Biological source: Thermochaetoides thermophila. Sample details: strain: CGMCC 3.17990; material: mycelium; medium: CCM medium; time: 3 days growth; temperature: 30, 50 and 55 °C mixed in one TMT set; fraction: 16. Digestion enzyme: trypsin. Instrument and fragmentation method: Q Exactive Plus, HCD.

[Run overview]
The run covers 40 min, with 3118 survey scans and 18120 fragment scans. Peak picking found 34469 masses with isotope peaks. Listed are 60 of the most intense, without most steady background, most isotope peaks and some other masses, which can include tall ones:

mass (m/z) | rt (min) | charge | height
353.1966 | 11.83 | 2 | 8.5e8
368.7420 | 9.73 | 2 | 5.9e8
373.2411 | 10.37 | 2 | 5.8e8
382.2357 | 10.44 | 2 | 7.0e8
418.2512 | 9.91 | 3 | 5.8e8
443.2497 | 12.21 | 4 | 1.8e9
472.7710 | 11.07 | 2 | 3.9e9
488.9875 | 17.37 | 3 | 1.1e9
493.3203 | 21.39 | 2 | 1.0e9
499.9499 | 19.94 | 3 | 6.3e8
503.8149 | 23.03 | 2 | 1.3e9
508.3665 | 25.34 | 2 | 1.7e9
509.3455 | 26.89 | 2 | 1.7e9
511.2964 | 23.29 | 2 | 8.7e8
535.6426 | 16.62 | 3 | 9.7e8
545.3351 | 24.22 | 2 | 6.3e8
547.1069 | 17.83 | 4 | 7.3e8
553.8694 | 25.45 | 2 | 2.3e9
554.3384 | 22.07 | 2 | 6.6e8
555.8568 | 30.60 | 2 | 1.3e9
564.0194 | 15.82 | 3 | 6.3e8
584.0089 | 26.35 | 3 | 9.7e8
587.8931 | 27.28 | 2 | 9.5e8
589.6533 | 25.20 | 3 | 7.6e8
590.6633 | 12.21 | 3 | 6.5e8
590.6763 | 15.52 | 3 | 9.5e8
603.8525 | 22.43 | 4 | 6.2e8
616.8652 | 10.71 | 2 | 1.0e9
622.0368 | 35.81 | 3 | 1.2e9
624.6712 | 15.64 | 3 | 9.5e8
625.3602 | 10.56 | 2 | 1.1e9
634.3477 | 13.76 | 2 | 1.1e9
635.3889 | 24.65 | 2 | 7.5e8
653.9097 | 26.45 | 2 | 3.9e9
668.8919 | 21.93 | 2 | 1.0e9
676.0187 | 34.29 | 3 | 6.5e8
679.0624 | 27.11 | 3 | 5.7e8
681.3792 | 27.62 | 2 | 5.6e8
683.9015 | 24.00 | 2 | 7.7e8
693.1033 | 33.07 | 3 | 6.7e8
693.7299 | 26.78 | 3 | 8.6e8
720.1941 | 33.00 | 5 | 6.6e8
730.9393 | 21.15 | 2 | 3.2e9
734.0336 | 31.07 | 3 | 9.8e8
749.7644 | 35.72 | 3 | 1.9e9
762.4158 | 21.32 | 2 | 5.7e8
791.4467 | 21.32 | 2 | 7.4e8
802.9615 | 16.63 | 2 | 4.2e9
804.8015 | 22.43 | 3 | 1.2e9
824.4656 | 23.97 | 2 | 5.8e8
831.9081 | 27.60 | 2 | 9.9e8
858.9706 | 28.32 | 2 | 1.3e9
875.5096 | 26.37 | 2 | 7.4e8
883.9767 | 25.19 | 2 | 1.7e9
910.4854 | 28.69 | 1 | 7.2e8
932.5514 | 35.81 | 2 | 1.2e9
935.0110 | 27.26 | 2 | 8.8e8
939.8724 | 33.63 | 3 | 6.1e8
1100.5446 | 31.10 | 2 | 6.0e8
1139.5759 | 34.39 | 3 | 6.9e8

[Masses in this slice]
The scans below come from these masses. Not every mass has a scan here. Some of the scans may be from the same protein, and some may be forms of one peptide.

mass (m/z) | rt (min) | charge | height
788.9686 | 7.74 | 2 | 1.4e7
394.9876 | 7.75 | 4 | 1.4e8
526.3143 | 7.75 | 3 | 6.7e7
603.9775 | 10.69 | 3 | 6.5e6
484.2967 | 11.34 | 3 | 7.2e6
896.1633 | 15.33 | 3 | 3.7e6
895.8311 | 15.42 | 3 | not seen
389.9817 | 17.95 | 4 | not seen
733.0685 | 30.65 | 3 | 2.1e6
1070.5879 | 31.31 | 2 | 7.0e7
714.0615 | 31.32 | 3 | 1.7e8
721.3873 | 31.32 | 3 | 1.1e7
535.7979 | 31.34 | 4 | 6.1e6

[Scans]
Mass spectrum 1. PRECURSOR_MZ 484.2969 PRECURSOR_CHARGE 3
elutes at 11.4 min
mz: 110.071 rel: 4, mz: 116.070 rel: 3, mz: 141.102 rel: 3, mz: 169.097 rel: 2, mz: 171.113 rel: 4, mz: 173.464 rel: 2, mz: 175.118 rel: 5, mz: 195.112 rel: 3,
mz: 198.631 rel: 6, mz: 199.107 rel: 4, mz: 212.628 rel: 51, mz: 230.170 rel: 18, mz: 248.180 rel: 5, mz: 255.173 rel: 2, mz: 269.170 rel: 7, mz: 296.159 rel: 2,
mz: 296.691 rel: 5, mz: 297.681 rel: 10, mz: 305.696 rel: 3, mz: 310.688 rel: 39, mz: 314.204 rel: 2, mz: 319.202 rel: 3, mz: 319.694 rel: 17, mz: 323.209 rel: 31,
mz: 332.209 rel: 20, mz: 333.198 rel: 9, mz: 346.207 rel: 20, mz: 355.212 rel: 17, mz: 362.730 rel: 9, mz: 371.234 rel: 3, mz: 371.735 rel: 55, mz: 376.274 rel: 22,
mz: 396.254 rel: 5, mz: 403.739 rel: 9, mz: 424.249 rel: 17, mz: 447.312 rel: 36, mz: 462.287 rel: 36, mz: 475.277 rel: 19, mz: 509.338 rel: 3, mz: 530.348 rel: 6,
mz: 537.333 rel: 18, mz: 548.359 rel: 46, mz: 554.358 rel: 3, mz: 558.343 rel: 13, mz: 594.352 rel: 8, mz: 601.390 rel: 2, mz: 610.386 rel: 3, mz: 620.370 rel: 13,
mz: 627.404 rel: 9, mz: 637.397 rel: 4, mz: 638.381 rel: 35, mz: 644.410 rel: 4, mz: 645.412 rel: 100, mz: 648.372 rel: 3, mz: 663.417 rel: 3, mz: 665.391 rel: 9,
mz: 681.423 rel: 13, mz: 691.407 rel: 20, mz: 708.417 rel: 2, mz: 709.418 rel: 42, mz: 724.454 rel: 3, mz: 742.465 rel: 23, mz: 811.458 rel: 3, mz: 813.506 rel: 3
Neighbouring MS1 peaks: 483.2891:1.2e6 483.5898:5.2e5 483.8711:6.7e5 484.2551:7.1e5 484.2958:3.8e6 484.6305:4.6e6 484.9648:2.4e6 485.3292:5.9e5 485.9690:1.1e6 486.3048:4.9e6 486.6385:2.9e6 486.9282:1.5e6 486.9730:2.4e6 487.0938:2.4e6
Best match: (+229.16)-H(+57.02)LTAPPTAK(+229.16)
Confidence: fairly confident, 90%
From: Calnexin-like protein (CTHT_0053590, G0SBH4, Chaetomium thermophilum)
Fragment ions: 376.274 y1; 447.312 y2; 548.359 y3; 645.412 y4; 323.209 y4^2+; 742.465 y5; 371.735 y5^2+; 813.506 y6; 424.249 b1; 212.628 b1^2+; 537.333 b2; 269.170 b2^2+; 638.381 b3; 319.694 b3^2+; 709.418 b4; 355.212 b4^2+; 403.739 b5^2+; 530.348 y3-H2O; 627.404 y4-H2O; 314.204 y4-H2O^2+; 724.454 y5-H2O; 362.730 y5-H2O^2+; 620.370 b3-H2O; 310.688 b3-H2O^2+; 691.407 b4-H2O; 346.207 b4-H2O^2+; 396.254 a1; 509.338 a2; 610.386 a3; 681.423 a4; 141.102 int AP-CO; 169.097 int AP; 171.113 int PT-CO; 195.112 int PP; 199.107 int PT; 296.159 int PPT; 110.071 Imm-H; 230.170 tag ion

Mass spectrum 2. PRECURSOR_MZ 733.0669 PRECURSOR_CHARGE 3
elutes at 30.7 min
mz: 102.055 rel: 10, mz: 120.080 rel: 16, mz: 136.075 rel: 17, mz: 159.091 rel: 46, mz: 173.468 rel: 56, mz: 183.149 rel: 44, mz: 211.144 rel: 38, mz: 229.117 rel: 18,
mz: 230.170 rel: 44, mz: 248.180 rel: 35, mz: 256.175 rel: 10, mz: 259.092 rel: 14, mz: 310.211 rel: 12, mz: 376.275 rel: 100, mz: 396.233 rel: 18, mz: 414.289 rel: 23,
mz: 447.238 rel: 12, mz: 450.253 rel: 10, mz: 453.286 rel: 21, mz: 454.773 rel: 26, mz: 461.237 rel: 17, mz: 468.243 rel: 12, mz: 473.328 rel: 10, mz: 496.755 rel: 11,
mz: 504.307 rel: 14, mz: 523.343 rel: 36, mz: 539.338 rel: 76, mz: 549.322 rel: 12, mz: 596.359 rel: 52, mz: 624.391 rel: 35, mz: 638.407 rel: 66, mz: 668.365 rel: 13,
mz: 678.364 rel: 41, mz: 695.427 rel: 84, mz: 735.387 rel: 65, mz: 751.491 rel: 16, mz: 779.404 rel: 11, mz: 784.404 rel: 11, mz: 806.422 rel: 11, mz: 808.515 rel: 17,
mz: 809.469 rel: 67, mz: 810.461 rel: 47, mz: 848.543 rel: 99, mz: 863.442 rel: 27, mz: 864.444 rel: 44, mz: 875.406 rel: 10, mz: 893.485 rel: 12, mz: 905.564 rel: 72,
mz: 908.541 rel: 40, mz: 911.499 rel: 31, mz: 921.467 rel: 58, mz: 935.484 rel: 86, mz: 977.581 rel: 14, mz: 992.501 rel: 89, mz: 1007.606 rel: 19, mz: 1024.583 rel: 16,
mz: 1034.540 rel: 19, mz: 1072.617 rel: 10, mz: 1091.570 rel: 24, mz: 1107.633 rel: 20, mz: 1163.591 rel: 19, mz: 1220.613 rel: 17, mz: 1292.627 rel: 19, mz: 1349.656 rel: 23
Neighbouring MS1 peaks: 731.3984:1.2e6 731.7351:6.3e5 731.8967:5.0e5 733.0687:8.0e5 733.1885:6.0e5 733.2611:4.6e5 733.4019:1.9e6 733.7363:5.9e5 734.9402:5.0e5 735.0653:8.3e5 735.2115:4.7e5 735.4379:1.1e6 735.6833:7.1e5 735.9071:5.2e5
Best match: (+229.16)-YVGE(+57.02)WAVEEPIVYK(+229.16)
Confidence: tentative, 50%
From: Calnexin-like protein (CTHT_0053590, G0SBH4, Chaetomium thermophilum), if the peptide is right
Fragment ions: 376.275 y1; 539.338 y2; 638.407 y3; 751.491 y4; 848.543 y5; 977.581 y6; 549.322 b3; 735.387 b4; 921.467 b5; 992.501 b6; 1091.570 b7; 1220.613 b8; 1349.656 b9; 310.211 int PIV; 102.055 Imm-E; 136.075 Imm-Y; 159.091 Imm-W; 230.170 tag ion

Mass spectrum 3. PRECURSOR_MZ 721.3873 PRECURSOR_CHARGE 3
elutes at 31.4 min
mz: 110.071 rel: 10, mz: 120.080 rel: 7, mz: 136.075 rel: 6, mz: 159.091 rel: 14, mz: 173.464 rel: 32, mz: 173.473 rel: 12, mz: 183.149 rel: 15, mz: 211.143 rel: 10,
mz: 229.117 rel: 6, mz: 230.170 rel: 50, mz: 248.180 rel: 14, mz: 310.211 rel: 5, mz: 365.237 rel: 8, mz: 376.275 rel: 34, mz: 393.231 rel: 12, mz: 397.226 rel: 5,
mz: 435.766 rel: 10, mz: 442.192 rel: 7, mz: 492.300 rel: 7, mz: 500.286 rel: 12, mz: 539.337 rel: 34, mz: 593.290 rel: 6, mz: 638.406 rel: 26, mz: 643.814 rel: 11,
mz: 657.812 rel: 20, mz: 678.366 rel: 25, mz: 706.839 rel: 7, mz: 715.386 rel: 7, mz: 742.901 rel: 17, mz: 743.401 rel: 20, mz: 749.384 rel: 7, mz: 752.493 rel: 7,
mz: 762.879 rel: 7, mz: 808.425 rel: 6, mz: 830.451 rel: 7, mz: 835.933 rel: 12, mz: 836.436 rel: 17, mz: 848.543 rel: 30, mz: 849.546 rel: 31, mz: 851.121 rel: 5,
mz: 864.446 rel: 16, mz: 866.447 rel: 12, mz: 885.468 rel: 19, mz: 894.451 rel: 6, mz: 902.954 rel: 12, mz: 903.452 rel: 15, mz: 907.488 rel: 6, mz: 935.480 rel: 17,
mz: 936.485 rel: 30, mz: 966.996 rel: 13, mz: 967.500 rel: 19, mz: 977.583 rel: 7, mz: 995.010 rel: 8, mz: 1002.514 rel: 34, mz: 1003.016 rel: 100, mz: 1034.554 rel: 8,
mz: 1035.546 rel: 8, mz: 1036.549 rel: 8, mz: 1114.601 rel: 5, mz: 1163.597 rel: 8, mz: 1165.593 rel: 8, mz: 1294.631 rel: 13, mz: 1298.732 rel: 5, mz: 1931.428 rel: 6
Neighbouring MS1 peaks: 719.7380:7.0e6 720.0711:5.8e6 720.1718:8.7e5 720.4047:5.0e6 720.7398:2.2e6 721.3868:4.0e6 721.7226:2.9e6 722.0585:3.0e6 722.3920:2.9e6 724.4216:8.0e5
Best match: (+229.16)-YVGEWAVEEPIVYK(+229.16) with a sodium ion in place of a proton (+21.982 Da); the site is not settled
Confidence: fairly confident, 90%
From: Calnexin-like protein (CTHT_0053590, G0SBH4, Chaetomium thermophilum)
Fragment ions: 376.275 y1; 539.337 y2; 638.406 y3; 848.543 y5; 500.286 y6^2+; 742.901 y10^2+; 835.933 y12^2+; 885.468 y13^2+; 393.231 b1; 492.300 b2; 678.366 b4; 864.446 b5; 935.480 b6; 1034.554 b7; 1163.597 b8; 365.237 a1; 907.488 a6; 715.386 prec-H2O^3+; 310.211 int PIV; 136.075 Imm-Y; 159.091 Imm-W; 230.170 tag ion; 743.401 y10^2+ 13C; 836.436 y12^2+ 13C; 849.546 y5 13C

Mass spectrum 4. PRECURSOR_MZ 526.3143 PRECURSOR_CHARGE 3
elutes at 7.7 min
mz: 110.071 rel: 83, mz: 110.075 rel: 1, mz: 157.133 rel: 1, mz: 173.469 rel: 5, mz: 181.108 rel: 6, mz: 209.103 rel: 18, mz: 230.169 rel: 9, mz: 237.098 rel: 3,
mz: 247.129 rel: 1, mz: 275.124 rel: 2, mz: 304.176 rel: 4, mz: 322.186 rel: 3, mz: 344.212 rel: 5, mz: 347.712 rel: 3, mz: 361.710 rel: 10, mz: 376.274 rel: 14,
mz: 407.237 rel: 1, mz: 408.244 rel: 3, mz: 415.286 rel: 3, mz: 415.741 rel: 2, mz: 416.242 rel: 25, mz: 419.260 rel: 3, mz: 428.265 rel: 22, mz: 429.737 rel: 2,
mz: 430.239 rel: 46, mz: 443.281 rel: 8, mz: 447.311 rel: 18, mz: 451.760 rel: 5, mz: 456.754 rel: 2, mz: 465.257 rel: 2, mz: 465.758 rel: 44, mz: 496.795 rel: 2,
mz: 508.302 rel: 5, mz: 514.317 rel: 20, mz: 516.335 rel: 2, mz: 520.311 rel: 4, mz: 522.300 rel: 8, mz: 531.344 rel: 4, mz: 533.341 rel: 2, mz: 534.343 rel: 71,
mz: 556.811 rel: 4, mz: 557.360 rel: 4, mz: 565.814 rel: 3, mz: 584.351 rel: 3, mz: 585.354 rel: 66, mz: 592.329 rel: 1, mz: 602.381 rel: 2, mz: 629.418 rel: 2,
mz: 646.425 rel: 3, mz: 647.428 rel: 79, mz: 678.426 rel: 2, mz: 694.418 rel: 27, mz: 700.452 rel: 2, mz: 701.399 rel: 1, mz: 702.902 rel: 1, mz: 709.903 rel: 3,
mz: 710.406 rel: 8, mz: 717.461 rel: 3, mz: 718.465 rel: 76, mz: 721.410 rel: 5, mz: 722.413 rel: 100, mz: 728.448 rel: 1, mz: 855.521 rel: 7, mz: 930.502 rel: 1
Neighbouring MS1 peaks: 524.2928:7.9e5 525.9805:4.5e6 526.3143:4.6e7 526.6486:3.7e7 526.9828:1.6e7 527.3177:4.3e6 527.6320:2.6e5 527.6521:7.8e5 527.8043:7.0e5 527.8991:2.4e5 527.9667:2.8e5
Best match: (+229.16)-NVAAHHAISAK(+229.16)
Confidence: confident, 99%
From: Calnexin-like protein (CTHT_0053590, G0SBH4, Chaetomium thermophilum)
Fragment ions: 376.274 y1; 447.311 y2; 534.343 y3; 647.428 y4; 718.465 y5; 855.521 y6; 428.265 y6^2+; 496.795 y7^2+; 344.212 b1; 443.281 b2; 514.317 b3; 585.354 b4; 722.413 b5; 361.710 b5^2+; 430.239 b6^2+; 930.502 b7; 465.758 b7^2+; 522.300 b8^2+; 565.814 b9^2+; 516.335 y3-H2O; 629.418 y4-H2O; 700.452 y5-H2O; 419.260 y6-H2O^2+; 456.754 b7-H2O^2+; 556.811 b9-H2O^2+; 592.329 b10-H2O^2+; 415.286 a2; 557.360 a4; 694.418 a5; 520.311 prec-H2O^3+; 181.108 int AH-CO; 209.103 int AH; 247.129 int HH-CO; 275.124 int HH; 322.186 int HAI; 110.071 Imm-H; 230.169 tag ion

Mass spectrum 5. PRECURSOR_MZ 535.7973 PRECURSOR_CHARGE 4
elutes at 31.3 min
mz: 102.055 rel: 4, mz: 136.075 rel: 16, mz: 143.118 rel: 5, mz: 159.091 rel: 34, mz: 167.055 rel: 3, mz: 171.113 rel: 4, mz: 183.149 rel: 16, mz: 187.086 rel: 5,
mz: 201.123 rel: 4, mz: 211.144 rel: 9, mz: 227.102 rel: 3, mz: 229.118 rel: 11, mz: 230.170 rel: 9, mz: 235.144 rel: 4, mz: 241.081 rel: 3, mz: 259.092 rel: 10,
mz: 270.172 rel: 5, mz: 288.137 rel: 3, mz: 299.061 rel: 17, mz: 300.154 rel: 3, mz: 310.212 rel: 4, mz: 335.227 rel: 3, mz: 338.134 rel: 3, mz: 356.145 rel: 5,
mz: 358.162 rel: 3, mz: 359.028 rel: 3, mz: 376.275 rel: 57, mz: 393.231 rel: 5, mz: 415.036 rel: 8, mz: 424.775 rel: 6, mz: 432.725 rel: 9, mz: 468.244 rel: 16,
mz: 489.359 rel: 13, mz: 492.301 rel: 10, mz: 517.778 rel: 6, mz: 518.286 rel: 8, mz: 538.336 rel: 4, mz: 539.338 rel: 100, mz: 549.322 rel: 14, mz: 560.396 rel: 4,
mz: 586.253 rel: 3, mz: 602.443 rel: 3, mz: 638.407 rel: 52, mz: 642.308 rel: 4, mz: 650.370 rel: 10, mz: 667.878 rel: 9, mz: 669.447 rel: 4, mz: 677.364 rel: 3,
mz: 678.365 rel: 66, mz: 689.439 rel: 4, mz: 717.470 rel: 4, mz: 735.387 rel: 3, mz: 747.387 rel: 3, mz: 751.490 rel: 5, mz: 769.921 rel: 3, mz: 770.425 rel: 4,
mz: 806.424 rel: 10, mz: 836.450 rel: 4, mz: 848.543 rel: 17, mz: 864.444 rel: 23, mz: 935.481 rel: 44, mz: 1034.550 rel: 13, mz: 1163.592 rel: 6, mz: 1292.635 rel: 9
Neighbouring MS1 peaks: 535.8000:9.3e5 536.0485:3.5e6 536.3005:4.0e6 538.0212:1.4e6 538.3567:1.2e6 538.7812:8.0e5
Relative to scan 3, the neutral mass is about 21.98 Da lighter. Recurring here: that scan's b5, b6, b7, b8, y1, y2, y3 and y5.
Best match: (+229.16)-YVGEWAVEEPIVYK(+229.16)
Confidence: confident, 99%
From: Calnexin-like protein (CTHT_0053590, G0SBH4, Chaetomium thermophilum)
Fragment ions: 376.275 y1; 539.338 y2; 270.172 y2^2+; 638.407 y3; 751.490 y4; 848.543 y5; 424.775 y5^2+; 393.231 b1; 492.301 b2; 549.322 b3; 678.365 b4; 864.444 b5; 935.481 b6; 1034.550 b7; 1163.592 b8; 1292.635 b9; 650.370 a4; 836.450 a5; 143.118 int AV-CO; 171.113 int AV; 183.149 int PI-CO; 201.123 int VE-CO; 211.144 int PI; 227.102 int EP; 229.118 int VE; 241.081 int EE-H2O; 259.092 int EE; 300.154 int AVE; 310.212 int PIV; 338.134 int EEP-H2O; 356.145 int EEP; 358.162 int VEE; 102.055 Imm-E; 136.075 Imm-Y; 159.091 Imm-W; 230.170 tag ion

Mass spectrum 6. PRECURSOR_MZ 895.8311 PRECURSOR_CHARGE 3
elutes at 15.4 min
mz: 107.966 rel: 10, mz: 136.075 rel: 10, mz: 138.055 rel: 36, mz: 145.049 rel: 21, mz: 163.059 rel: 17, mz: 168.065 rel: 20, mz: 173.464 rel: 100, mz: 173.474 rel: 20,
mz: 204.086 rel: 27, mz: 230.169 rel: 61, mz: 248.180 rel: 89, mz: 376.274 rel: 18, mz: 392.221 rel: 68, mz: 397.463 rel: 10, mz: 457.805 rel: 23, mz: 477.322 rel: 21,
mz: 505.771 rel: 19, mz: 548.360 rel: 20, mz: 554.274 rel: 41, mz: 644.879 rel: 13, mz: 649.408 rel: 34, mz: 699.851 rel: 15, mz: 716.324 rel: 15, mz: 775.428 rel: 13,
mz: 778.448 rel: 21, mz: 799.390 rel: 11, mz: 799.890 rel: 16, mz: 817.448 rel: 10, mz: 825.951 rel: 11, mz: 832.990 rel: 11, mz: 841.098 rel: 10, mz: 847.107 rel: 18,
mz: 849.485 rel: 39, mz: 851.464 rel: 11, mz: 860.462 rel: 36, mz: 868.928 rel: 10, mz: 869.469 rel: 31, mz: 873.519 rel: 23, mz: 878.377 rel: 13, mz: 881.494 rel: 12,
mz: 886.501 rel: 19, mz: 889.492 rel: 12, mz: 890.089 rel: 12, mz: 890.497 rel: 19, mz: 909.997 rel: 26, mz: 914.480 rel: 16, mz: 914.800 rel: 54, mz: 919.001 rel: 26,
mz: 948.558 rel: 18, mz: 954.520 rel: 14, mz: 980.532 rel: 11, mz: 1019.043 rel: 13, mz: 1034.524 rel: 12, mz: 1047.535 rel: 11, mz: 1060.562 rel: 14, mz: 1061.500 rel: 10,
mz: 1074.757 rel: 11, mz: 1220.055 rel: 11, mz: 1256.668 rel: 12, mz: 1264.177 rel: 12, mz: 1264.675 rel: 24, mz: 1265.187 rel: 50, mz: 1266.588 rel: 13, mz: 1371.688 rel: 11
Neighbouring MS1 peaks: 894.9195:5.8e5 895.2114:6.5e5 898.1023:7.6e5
Best match: (+229.16)-VIK(+229.16)DESASSSSTSVAETATK(+229.16)
Confidence: confident, 99%
From: Calnexin-like protein (CTHT_0053590, G0SBH4, Chaetomium thermophilum)
Fragment ions: 376.274 y1; 477.322 y2; 548.360 y3; 649.408 y4; 778.448 y5; 849.485 y6; 948.558 y7; 457.805 b4^2+; 644.879 b8^2+; 775.428 b11^2+; 825.951 b12^2+; 869.469 b13^2+; 919.001 b14^2+; 954.520 b15^2+; 1019.043 b16^2+; 860.462 b13-H2O^2+; 909.997 b14-H2O^2+; 1060.562 b17-H2O^2+; 230.169 tag ion

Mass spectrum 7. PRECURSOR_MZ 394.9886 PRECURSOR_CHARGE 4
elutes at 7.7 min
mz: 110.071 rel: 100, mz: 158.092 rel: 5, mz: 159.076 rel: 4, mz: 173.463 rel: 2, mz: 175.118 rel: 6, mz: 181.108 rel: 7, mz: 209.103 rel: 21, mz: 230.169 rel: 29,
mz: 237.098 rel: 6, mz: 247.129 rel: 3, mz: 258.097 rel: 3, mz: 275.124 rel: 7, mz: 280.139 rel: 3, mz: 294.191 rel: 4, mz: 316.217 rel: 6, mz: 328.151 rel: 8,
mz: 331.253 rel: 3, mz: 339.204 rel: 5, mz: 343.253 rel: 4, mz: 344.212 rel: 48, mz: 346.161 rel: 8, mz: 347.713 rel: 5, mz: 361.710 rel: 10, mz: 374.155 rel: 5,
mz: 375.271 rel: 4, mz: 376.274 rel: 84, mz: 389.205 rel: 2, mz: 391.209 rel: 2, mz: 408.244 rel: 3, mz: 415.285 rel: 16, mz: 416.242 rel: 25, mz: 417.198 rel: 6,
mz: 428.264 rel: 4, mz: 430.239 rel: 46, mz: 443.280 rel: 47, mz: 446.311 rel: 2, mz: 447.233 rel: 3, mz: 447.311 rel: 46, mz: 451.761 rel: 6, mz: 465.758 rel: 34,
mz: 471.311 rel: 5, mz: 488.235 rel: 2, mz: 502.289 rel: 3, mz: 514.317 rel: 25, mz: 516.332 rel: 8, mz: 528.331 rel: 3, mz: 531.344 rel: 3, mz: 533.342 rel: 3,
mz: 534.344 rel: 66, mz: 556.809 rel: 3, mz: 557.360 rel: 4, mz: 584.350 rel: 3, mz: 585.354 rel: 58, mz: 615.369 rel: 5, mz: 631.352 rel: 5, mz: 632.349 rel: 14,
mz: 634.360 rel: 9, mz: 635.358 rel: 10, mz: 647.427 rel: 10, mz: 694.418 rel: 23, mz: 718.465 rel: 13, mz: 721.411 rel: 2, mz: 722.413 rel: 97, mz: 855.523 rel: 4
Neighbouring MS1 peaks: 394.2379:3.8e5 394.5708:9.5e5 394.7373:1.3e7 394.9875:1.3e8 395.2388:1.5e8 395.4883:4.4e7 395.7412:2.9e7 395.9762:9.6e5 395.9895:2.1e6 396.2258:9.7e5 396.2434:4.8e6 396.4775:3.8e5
Same neutral mass as scan 4, in a different charge state and at about the same time. Shared peaks include that scan's b7^2+, y1, y2, y3, y4, y5, y6 and y6^2+.
Best match: (+229.16)-NVAAHHAISAK(+229.16)
Confidence: confident, 99%
From: Calnexin-like protein (CTHT_0053590, G0SBH4, Chaetomium thermophilum)
Fragment ions: 376.274 y1; 447.311 y2; 534.344 y3; 647.427 y4; 718.465 y5; 855.523 y6; 428.264 y6^2+; 344.212 b1; 443.280 b2; 514.317 b3; 585.354 b4; 722.413 b5; 361.710 b5^2+; 430.239 b6^2+; 465.758 b7^2+; 516.332 y3-H2O; 556.809 b9-H2O^2+; 316.217 a1; 415.285 a2; 557.360 a4; 694.418 a5; 159.076 int SA; 181.108 int AH-CO; 209.103 int AH; 247.129 int HH-CO; 275.124 int HH; 280.139 int AAH; 346.161 int AHH; 417.198 int AAHH; 110.071 Imm-H; 230.169 tag ion

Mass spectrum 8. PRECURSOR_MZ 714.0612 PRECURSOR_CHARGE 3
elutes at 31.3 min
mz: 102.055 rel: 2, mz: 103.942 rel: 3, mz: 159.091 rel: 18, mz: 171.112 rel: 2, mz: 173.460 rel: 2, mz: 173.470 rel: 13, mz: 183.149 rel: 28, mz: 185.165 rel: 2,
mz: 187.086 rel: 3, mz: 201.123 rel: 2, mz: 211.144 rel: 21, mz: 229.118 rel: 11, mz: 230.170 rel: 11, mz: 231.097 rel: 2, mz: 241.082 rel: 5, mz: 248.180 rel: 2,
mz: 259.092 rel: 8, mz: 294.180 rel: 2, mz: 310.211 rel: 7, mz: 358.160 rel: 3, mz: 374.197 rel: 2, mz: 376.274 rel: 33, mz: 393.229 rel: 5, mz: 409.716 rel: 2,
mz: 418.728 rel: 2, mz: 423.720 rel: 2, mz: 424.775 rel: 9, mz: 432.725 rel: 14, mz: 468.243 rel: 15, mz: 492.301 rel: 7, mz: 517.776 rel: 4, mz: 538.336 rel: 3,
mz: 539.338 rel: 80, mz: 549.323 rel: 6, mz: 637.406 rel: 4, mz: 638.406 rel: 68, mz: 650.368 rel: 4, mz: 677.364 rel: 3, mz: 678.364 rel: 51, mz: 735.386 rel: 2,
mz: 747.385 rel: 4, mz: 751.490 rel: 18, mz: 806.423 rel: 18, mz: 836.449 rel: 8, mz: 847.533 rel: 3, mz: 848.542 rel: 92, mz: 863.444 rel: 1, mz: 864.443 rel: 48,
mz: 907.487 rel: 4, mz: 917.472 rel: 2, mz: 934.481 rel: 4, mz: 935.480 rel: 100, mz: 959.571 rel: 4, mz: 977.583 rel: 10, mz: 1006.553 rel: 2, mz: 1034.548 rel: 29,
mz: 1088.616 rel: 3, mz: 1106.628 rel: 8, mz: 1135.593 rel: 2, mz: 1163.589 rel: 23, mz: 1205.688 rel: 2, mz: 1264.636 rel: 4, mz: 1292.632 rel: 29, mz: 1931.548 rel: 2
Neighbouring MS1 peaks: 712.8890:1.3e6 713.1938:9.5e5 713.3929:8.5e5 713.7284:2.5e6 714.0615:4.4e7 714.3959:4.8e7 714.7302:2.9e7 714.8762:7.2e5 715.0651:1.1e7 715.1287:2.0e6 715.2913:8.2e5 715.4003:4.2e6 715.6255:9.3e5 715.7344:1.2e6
The same neutral mass as scan 5, in a different charge state and at about the same time. The peaks in common include scan 5's b8, b9, y1, y2, y3, y4, y5 and y5^2+.
Best match: (+229.16)-YVGEWAVEEPIVYK(+229.16)
Confidence: confident, 99%
From: Calnexin-like protein (CTHT_0053590, G0SBH4, Chaetomium thermophilum)
Fragment ions: 376.274 y1; 539.338 y2; 638.406 y3; 751.490 y4; 848.542 y5; 424.775 y5^2+; 977.583 y6; 1106.628 y7; 1205.688 y8; 393.229 b1; 492.301 b2; 549.323 b3; 678.364 b4; 864.443 b5; 935.480 b6; 1034.548 b7; 1163.589 b8; 1292.632 b9; 959.571 y6-H2O; 1088.616 y7-H2O; 917.472 b6-H2O; 650.368 a4; 836.449 a5; 907.487 a6; 1006.553 a7; 1135.593 a8; 1264.636 a9; 171.112 int AV; 183.149 int PI-CO; 201.123 int VE-CO; 211.144 int PI; 229.118 int VE; 231.097 int EE-CO; 241.082 int EE-H2O; 259.092 int EE; 310.211 int PIV; 358.160 int VEE; 102.055 Imm-E; 159.091 Imm-W; 230.170 tag ion

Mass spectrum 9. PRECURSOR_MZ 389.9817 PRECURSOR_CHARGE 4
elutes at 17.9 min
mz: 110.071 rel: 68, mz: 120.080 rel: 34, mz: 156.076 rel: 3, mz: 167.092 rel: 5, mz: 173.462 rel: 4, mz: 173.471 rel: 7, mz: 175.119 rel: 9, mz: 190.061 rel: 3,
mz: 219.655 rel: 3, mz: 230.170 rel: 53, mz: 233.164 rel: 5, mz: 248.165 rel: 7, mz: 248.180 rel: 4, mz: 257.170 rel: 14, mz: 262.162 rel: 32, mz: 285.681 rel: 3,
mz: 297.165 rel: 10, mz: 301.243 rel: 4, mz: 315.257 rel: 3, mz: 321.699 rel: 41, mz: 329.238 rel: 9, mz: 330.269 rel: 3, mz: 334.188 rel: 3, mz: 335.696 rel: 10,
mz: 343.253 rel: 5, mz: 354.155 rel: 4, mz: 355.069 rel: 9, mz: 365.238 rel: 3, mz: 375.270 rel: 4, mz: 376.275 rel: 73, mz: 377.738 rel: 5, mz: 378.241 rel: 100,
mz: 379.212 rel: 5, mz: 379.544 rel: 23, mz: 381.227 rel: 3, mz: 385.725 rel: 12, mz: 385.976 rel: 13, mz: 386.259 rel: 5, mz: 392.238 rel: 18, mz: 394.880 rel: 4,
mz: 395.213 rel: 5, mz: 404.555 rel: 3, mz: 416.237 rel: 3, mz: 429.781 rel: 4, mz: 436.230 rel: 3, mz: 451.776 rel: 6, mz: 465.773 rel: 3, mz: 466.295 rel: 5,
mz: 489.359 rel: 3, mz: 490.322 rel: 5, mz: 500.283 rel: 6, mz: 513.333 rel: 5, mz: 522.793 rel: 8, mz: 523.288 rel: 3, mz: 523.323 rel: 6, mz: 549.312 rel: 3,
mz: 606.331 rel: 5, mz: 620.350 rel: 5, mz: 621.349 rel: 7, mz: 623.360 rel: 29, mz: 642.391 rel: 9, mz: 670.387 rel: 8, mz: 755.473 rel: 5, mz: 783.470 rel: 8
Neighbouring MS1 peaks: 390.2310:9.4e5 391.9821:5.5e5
Best match: (+229.16)-VH(+57.02)FIFNHK(+229.16)
Confidence: leaning, 75%
From: Calnexin-like protein (CTHT_0053590, G0SBH4, Chaetomium thermophilum), if the peptide is right
Fragment ions: 376.275 y1; 513.333 y2; 257.170 y2^2+; 329.238 b1; 523.323 b2; 262.162 b2^2+; 670.387 b3; 335.696 b3^2+; 783.470 b4; 392.238 b4^2+; 465.773 b5^2+; 522.793 b6^2+; 379.212 y4-NH3^2+; 606.331 y7-NH3^2+; 301.243 a1; 642.391 a3; 755.473 a4; 385.725 prec-NH3^4+; 110.071 Imm-H; 120.080 Imm-F; 230.170 tag ion; 385.976 prec-NH3^4+ 13C

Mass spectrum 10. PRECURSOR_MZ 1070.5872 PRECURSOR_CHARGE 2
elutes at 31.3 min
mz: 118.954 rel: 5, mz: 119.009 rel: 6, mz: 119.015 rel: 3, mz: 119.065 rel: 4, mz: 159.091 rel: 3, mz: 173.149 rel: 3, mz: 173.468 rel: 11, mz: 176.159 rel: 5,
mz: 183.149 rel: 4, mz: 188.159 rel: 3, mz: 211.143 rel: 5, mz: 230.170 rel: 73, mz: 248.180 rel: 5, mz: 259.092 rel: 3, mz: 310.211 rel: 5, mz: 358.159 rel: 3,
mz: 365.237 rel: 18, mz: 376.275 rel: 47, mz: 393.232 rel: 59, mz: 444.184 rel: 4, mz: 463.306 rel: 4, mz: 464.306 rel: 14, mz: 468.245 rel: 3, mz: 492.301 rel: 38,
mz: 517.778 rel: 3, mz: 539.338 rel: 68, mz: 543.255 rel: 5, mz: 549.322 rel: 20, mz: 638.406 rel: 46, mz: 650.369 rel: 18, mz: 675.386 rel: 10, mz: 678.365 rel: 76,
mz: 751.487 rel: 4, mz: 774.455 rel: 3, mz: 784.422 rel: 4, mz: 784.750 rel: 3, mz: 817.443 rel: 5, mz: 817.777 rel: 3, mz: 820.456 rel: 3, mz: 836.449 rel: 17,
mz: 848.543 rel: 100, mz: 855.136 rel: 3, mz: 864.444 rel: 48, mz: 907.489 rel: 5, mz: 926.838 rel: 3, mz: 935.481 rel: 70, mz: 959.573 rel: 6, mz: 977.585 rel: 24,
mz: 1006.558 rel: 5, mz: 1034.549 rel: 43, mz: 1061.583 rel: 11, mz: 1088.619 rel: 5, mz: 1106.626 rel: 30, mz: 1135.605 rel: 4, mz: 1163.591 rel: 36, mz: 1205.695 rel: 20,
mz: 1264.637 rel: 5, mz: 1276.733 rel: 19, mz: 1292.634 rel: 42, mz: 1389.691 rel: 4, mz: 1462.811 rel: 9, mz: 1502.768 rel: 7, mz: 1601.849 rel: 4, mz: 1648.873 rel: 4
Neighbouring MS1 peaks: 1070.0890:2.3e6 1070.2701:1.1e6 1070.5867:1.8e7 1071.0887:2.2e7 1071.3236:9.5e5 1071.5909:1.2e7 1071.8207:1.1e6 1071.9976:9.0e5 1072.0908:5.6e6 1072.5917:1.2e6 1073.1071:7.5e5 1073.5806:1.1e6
The same neutral mass as scan 5, in a different charge state and at about the same time. The peaks in common include scan 5's b7, b8, b9, y1, y2, y3, y4 and y5.
Best match: (+229.16)-YVGEWAVEEPIVYK(+229.16)
Confidence: confident, 99%
From: Calnexin-like protein (CTHT_0053590, G0SBH4, Chaetomium thermophilum)
Fragment ions: 376.275 y1; 539.338 y2; 638.406 y3; 751.487 y4; 848.543 y5; 977.585 y6; 1106.626 y7; 1205.695 y8; 1276.733 y9; 1462.811 y10; 1648.873 y12; 393.232 b1; 492.301 b2; 549.322 b3; 678.365 b4; 864.444 b5; 935.481 b6; 1034.549 b7; 1163.591 b8; 1292.634 b9; 1389.691 b10; 1502.768 b11; 1601.849 b12; 959.573 y6-H2O; 1088.619 y7-H2O; 365.237 a1; 464.306 a2; 650.369 a4; 836.449 a5; 907.489 a6; 1006.558 a7; 1264.637 a9; 1061.583 prec-H2O^2+; 183.149 int PI-CO; 211.143 int PI; 259.092 int EE; 310.211 int PIV; 358.159 int VEE; 444.184 int GEWA; 159.091 Imm-W; 230.170 tag ion

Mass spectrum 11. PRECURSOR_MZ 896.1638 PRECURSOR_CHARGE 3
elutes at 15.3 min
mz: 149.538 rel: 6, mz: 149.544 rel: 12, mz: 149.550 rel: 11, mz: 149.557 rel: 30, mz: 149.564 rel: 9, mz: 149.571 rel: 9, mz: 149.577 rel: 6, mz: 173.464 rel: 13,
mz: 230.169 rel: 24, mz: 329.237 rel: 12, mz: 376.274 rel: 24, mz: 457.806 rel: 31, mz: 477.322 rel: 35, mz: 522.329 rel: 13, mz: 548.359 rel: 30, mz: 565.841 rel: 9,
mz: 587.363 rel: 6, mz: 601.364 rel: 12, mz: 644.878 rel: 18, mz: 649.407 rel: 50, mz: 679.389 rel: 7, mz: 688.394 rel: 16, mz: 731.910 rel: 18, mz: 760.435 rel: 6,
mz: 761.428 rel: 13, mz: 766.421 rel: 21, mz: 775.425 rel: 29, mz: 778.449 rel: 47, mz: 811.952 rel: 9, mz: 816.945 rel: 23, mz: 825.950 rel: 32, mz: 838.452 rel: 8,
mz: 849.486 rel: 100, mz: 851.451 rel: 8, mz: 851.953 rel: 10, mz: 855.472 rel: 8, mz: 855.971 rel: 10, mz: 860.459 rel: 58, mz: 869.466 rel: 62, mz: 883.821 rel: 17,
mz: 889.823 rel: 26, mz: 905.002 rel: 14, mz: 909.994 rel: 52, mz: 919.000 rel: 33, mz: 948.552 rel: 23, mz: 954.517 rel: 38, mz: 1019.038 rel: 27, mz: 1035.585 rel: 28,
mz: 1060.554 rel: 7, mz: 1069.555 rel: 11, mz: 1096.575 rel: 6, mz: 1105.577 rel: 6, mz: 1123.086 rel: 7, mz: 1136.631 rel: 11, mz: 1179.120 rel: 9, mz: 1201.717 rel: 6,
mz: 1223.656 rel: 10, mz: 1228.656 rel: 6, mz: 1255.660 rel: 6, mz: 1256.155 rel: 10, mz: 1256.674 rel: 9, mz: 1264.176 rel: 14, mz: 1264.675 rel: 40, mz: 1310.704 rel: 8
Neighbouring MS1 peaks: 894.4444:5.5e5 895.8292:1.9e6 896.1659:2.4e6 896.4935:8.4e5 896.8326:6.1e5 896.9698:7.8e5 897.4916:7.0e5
Best match: (+229.16)-VIK(+229.16)DESASSSSTSVAETATK(+229.16) at M+1
Confidence: confident, 99%
From: Calnexin-like protein (CTHT_0053590, G0SBH4, Chaetomium thermophilum)
Fragment ions: 376.274 y1; 477.322 y2; 548.359 y3; 649.407 y4; 778.449 y5; 849.486 y6; 948.552 y7; 1035.585 y8; 1136.631 y9; 1223.656 y10; 1310.704 y11; 1179.120 y19^2+; 329.237 b1; 457.806 b4^2+; 522.329 b5^2+; 565.841 b6^2+; 1201.717 b7; 601.364 b7^2+; 644.878 b8^2+; 688.394 b9^2+; 731.910 b10^2+; 775.425 b11^2+; 825.950 b12^2+; 869.466 b13^2+; 919.000 b14^2+; 954.517 b15^2+; 1019.038 b16^2+; 1069.555 b17^2+; 760.435 y5-H2O; 761.428 y5-NH3; 679.389 b9-H2O^2+; 766.421 b11-H2O^2+; 816.945 b12-H2O^2+; 860.459 b13-H2O^2+; 909.994 b14-H2O^2+; 1060.554 b17-H2O^2+; 1096.575 b18-NH3^2+; 889.823 prec-H2O^3+; 230.169 tag ion

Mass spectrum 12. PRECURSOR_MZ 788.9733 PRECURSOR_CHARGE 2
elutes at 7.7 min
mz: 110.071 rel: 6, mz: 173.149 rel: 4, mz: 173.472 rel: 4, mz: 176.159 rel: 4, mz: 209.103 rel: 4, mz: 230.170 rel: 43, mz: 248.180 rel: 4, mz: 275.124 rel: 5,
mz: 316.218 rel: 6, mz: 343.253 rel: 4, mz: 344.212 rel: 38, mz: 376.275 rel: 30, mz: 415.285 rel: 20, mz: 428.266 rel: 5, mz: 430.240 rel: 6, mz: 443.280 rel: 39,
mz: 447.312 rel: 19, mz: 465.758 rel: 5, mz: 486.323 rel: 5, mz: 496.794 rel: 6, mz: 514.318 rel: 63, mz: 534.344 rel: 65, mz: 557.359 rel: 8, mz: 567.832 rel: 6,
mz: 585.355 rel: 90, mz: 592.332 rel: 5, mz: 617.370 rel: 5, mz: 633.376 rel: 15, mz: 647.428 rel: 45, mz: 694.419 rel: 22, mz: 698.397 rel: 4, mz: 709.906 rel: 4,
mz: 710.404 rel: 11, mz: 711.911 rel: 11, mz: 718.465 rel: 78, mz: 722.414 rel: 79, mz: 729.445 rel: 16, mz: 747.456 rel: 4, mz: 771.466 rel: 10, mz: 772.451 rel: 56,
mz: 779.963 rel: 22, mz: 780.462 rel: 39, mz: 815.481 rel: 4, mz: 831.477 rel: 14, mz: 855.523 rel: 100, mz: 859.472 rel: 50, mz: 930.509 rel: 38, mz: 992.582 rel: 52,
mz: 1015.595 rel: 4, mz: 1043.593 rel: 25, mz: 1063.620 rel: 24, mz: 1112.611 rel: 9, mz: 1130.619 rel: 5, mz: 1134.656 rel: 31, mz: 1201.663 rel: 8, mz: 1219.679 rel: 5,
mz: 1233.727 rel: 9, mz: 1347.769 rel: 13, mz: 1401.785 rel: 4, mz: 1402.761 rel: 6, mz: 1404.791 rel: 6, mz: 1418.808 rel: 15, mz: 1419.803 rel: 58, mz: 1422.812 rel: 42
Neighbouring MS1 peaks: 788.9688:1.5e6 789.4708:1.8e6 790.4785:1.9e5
The same neutral mass as scan 7, at another charge and at about the same time. Recurring here: that scan's b7^2+, y1, y2, y3, y4, y5, y6 and y6^2+.
Best match: (+229.16)-NVAAHHAISAK(+229.16)
Confidence: fairly confident, 90%
From: Calnexin-like protein (CTHT_0053590, G0SBH4, Chaetomium thermophilum)
Fragment ions: 376.275 y1; 447.312 y2; 534.344 y3; 647.428 y4; 718.465 y5; 855.523 y6; 428.266 y6^2+; 992.582 y7; 496.794 y7^2+; 1063.620 y8; 1134.656 y9; 567.832 y9^2+; 1233.727 y10; 617.370 y10^2+; 344.212 b1; 443.280 b2; 514.318 b3; 585.355 b4; 722.414 b5; 859.472 b6; 430.240 b6^2+; 930.509 b7; 465.758 b7^2+; 1043.593 b8; 1130.619 b9; 1201.663 b10; 1112.611 b9-H2O; 592.332 b10-H2O^2+; 316.218 a1; 415.285 a2; 486.323 a3; 557.359 a4; 694.419 a5; 831.477 a6; 1015.595 a8; 779.963 prec-H2O^2+; 780.462 prec-NH3^2+; 209.103 int AH; 275.124 int HH; 110.071 Imm-H; 230.170 tag ion

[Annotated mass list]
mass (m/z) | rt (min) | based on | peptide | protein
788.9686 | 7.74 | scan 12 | (+229.16)-NVAAHHAISAK(+229.16) | Calnexin-like protein (G0SBH4)
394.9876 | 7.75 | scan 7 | (+229.16)-NVAAHHAISAK(+229.16) | Calnexin-like protein (G0SBH4)
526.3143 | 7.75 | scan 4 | (+229.16)-NVAAHHAISAK(+229.16) | Calnexin-like protein (G0SBH4)
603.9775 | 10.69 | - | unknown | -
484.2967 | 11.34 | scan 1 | (+229.16)-H(+57.02)LTAPPTAK(+229.16) | Calnexin-like protein (G0SBH4)
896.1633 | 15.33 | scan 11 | (+229.16)-VIK(+229.16)DESASSSSTSVAETATK(+229.16) at M+1 | Calnexin-like protein (G0SBH4)
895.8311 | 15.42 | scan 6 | (+229.16)-VIK(+229.16)DESASSSSTSVAETATK(+229.16) | Calnexin-like protein (G0SBH4)
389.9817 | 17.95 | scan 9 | (+229.16)-VH(+57.02)FIFNHK(+229.16) (uncertain) | Calnexin-like protein (G0SBH4), if the peptide is right
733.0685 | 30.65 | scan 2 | (+229.16)-YVGE(+57.02)WAVEEPIVYK(+229.16) (uncertain) | Calnexin-like protein (G0SBH4), if the peptide is right
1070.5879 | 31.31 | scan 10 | (+229.16)-YVGEWAVEEPIVYK(+229.16) | Calnexin-like protein (G0SBH4)
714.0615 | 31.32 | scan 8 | (+229.16)-YVGEWAVEEPIVYK(+229.16) | Calnexin-like protein (G0SBH4)
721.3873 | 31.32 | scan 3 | (+229.16)-YVGEWAVEEPIVYK(+229.16) with a sodium ion in place of a proton (+21.982 Da); the site is not settled | Calnexin-like protein (G0SBH4)
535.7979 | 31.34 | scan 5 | (+229.16)-YVGEWAVEEPIVYK(+229.16) | Calnexin-like protein (G0SBH4)

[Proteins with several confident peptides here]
- Scans 1, 3, 4, 5, 6, 7, 8, 10, 11 and 12: 4 peptides of Calnexin-like protein (CTHT_0053590, G0SBH4, Chaetomium thermophilum). These scans cover residues 26-45, 92-105, 117-127 and 211-219 of its 575 residues. Scans 2 and 9 may belong here too.